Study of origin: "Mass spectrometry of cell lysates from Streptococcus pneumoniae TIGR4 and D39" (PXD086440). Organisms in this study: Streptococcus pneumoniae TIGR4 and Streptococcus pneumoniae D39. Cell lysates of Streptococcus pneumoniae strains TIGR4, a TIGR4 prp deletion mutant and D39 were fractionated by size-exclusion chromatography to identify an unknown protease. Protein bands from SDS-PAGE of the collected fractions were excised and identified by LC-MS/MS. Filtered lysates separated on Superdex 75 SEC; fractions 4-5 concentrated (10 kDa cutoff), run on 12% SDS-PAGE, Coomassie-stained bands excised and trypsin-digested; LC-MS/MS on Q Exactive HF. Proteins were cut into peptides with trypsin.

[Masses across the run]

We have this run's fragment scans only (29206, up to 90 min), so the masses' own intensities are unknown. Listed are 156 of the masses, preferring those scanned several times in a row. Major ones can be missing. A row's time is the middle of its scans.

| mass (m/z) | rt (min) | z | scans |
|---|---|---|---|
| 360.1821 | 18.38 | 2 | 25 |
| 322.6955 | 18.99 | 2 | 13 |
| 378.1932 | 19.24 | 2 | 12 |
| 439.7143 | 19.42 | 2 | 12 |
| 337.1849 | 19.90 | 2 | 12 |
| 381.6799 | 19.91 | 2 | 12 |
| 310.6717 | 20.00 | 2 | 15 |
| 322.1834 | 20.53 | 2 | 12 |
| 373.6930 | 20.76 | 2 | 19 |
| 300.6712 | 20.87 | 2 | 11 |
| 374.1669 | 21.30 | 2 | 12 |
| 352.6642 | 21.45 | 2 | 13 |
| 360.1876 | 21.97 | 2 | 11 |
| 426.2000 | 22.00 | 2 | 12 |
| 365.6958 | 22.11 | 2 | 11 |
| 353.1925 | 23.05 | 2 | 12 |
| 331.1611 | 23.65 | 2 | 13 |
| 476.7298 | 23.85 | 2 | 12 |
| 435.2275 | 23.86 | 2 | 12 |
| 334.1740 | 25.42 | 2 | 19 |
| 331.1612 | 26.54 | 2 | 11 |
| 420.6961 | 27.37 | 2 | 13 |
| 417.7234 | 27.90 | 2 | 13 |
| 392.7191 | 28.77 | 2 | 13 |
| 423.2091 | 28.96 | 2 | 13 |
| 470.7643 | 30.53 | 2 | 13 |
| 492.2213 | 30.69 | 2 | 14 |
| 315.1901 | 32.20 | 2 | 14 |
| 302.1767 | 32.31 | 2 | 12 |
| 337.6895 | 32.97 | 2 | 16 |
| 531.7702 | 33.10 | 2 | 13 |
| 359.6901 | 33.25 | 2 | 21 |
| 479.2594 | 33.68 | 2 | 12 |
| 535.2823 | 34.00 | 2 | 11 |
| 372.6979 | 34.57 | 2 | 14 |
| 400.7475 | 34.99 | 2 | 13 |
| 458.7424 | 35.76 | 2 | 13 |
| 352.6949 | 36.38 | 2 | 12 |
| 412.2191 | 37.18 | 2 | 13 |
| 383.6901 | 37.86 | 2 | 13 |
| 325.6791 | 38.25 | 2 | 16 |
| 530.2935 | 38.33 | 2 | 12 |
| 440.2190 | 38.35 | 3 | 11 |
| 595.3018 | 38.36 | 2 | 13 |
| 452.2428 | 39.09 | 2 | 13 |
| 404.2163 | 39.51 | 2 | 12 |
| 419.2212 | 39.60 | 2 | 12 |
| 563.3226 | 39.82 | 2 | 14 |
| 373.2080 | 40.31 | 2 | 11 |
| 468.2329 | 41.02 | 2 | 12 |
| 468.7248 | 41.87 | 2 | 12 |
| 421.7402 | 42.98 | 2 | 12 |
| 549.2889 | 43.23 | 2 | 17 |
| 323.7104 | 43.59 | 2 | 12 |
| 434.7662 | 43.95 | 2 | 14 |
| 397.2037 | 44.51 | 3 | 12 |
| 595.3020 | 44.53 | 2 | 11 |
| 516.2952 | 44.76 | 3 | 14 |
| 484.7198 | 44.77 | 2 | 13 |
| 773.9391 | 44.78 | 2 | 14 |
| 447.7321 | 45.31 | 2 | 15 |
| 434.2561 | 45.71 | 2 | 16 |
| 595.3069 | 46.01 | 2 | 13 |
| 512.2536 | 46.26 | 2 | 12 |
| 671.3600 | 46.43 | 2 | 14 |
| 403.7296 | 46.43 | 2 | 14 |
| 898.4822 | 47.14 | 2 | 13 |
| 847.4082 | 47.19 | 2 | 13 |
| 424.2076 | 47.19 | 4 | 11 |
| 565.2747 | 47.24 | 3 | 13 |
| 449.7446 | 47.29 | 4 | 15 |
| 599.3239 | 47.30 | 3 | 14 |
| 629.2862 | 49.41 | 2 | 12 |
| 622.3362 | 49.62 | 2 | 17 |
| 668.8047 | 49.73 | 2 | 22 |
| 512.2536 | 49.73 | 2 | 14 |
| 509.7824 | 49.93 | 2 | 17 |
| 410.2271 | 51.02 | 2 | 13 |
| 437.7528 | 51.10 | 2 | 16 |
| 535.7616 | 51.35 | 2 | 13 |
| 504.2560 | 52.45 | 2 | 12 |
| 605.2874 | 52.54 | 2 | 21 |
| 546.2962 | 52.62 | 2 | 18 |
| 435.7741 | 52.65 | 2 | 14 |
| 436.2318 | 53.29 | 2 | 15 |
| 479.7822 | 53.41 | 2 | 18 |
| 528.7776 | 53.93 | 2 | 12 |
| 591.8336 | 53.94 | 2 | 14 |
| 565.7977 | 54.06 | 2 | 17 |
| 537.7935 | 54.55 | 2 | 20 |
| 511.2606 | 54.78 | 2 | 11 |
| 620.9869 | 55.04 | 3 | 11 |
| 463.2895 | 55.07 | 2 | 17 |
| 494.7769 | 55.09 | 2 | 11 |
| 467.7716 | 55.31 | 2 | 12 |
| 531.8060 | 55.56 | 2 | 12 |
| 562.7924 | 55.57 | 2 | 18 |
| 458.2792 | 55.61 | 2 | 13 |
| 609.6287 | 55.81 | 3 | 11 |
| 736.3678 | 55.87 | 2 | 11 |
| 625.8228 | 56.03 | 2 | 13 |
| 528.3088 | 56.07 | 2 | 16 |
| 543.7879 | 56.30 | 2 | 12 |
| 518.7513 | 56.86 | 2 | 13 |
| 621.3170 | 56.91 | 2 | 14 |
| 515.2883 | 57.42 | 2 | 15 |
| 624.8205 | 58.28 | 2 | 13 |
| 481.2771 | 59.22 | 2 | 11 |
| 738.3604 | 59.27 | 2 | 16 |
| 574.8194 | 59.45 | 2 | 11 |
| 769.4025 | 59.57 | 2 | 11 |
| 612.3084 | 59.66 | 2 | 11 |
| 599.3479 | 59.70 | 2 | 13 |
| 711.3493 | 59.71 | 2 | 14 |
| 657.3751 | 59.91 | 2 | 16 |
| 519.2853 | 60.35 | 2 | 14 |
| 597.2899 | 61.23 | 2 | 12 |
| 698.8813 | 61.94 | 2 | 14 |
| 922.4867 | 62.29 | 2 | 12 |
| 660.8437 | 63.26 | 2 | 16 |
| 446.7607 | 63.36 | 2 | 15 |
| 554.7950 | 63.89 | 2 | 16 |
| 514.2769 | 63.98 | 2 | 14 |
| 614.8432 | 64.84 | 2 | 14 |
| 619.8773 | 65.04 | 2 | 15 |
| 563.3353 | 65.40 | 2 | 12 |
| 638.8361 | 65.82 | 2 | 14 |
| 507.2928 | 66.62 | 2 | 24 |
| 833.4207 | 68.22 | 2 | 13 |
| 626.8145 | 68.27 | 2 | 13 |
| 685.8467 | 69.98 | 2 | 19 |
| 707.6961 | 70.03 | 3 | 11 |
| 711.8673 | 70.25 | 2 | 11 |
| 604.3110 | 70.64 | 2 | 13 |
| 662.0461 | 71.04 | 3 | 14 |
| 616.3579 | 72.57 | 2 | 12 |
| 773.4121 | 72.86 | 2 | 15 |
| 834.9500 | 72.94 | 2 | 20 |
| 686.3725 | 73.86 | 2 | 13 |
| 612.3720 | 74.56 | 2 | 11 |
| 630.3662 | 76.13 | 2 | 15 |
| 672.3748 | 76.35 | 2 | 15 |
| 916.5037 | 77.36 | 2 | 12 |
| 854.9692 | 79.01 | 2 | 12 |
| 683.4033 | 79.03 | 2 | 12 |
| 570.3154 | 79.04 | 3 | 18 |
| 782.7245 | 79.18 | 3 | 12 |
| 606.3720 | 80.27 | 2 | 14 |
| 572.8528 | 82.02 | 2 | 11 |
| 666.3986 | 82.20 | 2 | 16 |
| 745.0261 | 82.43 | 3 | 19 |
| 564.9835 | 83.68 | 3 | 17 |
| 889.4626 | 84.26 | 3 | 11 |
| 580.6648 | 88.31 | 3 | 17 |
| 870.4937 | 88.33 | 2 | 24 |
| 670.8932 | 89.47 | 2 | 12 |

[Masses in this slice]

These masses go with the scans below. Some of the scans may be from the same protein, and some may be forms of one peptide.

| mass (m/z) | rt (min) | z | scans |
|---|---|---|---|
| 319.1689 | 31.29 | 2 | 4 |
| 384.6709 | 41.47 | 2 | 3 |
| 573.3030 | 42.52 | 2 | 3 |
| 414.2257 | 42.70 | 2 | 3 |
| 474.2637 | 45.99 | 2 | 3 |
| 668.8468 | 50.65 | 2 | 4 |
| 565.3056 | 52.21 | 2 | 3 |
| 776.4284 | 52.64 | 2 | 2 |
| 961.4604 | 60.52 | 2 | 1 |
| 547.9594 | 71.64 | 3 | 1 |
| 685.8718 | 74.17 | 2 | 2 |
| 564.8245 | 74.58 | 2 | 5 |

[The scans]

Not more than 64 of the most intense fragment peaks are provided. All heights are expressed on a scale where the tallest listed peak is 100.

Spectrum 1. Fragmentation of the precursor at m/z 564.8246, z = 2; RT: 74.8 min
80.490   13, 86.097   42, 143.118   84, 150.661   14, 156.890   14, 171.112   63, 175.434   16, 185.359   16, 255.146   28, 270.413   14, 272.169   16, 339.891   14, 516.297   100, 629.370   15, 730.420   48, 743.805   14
Ions assigned:
y4 516.297
a2 143.118
b2 171.112
y6 730.420
immonium L/I 86.097
y2-NH3 255.146
y2 272.169
y5 629.370
Ranked matches:
- GIEVTLPFPR (prob. 99%)

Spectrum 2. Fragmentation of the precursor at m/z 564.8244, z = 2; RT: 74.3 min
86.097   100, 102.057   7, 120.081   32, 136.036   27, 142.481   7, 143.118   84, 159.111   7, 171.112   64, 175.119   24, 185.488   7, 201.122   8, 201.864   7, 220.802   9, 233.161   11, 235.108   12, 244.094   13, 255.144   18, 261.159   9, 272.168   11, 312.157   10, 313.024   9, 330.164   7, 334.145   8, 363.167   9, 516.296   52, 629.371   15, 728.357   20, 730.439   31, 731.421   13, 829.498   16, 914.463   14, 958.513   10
The same precursor as scan 1 and at about the same time. The peaks in common include that scan's b2, y2, y4 and y5.
Ions assigned:
immonium L/I 86.097
a2 143.118
b2 171.112
y4 516.296
immonium F 120.081
y6 730.439
y1 175.119
y2-NH3 255.144
y7 829.498
y5 629.371
y2 272.168
internal EVT-H2O 312.157
internal VT 201.122
internal EVT 330.164
Ranked matches:
- GIEVTLPFPR (prob. 99%)

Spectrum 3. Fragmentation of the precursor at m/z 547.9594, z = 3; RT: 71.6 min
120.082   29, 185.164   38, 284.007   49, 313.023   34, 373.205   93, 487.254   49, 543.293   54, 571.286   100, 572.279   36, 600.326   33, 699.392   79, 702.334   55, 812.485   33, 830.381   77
Ions assigned:
b5 571.286
y3 373.205
y6 699.392
b7 830.381
b6 702.334
y4 487.254
y5 600.326
y7 812.485
Ranked matches:
- DREGIMQLVINPEK (prob. 99%)

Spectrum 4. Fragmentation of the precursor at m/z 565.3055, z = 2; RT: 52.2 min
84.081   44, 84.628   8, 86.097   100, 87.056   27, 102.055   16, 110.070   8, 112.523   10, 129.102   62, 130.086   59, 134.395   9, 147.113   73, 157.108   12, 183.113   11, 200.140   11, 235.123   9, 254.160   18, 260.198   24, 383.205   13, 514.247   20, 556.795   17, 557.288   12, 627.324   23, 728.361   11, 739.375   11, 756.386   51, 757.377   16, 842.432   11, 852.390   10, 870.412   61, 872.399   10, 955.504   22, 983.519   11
Ions assigned:
immonium L/I 86.097
y1 147.113
y1-H2O 129.102
b7 870.412
y1-NH3 130.086
immonium K-NH3 84.081
immonium N 87.056
y2 260.198
b5 627.324
y8-H2O 955.504
b4 514.247
b2 254.160
parent-NH3++ 556.795
immonium E 102.055
b3 383.205
b7-H2O 852.390
Ranked matches:
- RPEMLENLK (prob. 99%)

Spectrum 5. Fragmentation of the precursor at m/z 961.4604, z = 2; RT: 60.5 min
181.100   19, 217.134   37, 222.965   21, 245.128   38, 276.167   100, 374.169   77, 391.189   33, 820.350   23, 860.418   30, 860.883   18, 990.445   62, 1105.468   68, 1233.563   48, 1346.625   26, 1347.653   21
Ions assigned:
y2 276.167
y3-NH3 374.169
y10 1105.468
y9 990.445
y11 1233.563
internal PF 245.128
internal PF-CO 217.134
y3 391.189
y15++ 860.418
y7 820.350
Ranked matches:
- TTPFEIKDGIEANDDTR (prob. 90%)

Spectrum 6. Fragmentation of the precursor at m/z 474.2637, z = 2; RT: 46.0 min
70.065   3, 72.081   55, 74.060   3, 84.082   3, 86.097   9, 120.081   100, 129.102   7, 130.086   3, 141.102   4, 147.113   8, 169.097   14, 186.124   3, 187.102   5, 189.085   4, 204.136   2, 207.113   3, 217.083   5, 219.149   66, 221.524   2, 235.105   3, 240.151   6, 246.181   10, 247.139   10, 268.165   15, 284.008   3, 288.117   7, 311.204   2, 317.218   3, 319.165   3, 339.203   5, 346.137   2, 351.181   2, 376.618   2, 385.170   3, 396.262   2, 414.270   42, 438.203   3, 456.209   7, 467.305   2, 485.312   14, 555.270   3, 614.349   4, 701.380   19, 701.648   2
Ions assigned:
immonium F 120.081
a2 219.149
immonium V 72.081
y4 414.270
y7 701.380
internal PAV 268.165
internal AP 169.097
y5 485.312
y2 246.181
y1 147.113
y1-H2O 129.102
internal SEA 288.117
internal SE 217.083
internal APAV 339.203
internal AP-CO 141.102
internal SE-CO 189.085
y6 614.349
immonium P 70.065
y1-NH3 130.086
immonium K-NH3 84.082
y3 317.218
internal SEAP 385.170
y4-H2O 396.262
Ranked matches:
- VFSEAPAVK (prob. 99%)

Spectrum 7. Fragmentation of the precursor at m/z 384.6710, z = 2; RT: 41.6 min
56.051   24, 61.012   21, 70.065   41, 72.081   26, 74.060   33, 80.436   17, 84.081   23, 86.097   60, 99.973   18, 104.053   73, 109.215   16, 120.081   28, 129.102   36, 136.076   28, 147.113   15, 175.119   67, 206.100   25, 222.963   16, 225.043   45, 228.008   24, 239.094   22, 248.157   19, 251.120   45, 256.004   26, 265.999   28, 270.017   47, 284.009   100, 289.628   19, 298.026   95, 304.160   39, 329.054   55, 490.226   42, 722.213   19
Ions assigned: nothing assigned
Ranked matches: unassigned

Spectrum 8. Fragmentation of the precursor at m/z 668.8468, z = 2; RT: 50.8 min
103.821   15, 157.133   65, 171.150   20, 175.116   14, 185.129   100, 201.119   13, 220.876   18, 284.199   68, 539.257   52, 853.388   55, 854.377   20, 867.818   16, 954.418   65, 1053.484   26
Ions assigned:
b2 185.129
b3 284.199
y9 954.418
a2 157.133
y8 853.388
y4 539.257
y10 1053.484
y1 175.116
Ranked matches:
- AIVVTGAADNYSR (prob. 99%)

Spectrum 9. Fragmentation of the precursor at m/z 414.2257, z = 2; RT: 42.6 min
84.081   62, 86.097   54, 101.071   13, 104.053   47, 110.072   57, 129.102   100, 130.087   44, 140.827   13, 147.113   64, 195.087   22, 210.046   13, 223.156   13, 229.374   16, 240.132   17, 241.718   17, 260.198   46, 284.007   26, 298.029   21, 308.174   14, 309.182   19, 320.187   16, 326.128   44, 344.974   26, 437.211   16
Ions assigned: nothing assigned
Ranked matches: none found

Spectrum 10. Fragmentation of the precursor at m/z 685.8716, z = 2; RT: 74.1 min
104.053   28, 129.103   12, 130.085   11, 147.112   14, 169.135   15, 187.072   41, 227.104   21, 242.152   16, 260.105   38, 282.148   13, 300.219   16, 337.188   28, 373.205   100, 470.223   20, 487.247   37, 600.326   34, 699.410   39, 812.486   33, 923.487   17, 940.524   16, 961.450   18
Relative to scan 3, this peptide measures about 271.13 Da lighter. The peaks in common include scan 3's y3, y4, y5 and y7.
Ions assigned:
y3 373.205
b2 187.072
y6 699.410
internal MQ 260.105
y4 487.247
y5 600.326
y7 812.486
immonium M 104.053
y4-NH3 470.223
y1 147.112
b3-H2O 282.148
y1-H2O 129.103
y1-NH3 130.085
Ranked matches:
- EGIMQLVINPEK (prob. 99%)

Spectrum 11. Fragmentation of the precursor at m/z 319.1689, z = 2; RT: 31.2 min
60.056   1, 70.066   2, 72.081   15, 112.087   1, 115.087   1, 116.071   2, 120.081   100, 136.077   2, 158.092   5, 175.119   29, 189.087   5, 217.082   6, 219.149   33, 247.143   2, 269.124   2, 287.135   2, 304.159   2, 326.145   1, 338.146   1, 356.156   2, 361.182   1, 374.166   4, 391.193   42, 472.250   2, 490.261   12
Ions assigned: nothing assigned
Ranked matches: unassigned

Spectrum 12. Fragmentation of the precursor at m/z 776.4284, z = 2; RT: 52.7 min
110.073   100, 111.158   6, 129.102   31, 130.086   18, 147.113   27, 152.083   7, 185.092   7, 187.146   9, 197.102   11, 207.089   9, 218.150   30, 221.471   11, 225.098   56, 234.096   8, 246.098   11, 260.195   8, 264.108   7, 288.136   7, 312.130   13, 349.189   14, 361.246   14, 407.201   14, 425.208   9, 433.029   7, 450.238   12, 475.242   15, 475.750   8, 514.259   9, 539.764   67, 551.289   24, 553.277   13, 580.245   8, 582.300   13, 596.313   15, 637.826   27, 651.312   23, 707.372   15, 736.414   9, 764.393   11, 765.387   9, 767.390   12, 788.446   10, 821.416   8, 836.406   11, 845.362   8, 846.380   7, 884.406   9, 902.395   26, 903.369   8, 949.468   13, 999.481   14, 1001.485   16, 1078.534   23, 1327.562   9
Ions assigned:
immonium H 110.073
b9++ 539.764
y1-H2O 129.102
b11-H2O++ 637.826
y1 147.113
b9 1078.534
b5 651.312
y1-NH3 130.086
b8++ 475.242
b10++ 596.313
y3 361.246
b8 949.468
b6 764.393
y7 788.446
b4 514.259
y2 260.195
b7 821.416
Ranked matches:
- VREEHIGQEITLK (prob. 99%)
Further peaks fit a co-eluting peptide: HSSIQYEGVTTMAK, charge 2, m/z 776.38; its peaks: y2 218.150, b2 225.098, b3 312.130, y3 349.189, b4 425.208, y4 450.238, y7 707.372, b8 902.395, y9 999.481

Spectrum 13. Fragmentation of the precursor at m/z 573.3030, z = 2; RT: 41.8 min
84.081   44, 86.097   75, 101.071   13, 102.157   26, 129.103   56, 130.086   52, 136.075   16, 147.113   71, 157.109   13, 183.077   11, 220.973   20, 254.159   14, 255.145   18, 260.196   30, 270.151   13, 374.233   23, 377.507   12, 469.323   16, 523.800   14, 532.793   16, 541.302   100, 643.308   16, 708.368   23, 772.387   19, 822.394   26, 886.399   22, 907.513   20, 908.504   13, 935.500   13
Against scan 4, this peptide measures about 15.99 Da heavier. Recurring here: scan 4's b2, y1 and y2. Shifted by that mass: that scan's b5 to 643.308, b7 to 886.399.
Ions assigned:
parent-CH4SO++ 541.302
immonium L/I 86.097
y1 147.113
y1-H2O 129.103
y1-NH3 130.086
immonium K-NH3 84.081
y2 260.196
y3 374.233
b7 886.399
b5 643.308
b2 254.159
Ranked matches:
- RPEM(ox)LENLK (prob. 99%)

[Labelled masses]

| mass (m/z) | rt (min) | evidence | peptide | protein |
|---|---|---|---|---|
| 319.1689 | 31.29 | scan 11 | not assigned | - |
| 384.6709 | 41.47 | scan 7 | not assigned | - |
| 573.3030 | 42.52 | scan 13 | RPEM(ox)LENLK | aspS |
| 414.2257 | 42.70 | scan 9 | not assigned | - |
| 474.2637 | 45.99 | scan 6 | VFSEAPAVK | aspS |
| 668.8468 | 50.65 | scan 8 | AIVVTGAADNYSR | aspS |
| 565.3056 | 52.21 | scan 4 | RPEMLENLK | aspS |
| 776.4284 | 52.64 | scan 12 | VREEHIGQEITLK | aspS |
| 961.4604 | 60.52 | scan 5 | TTPFEIKDGIEANDDTR | aspS |
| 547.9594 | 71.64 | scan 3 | DREGIMQLVINPEK | aspS |
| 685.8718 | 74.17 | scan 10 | EGIMQLVINPEK | aspS |
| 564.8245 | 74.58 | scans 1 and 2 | GIEVTLPFPR | aspS |

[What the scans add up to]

- Scans 1, 2, 3, 4, 5, 6, 8, 10, 12 and 13: 8 peptides of Aspartate--tRNA ligase (aspS, Q97ND6). These scans cover residues 10-22, 41-54, 108-124, 134-142, 264-273 and 310-331 of its 587 residues.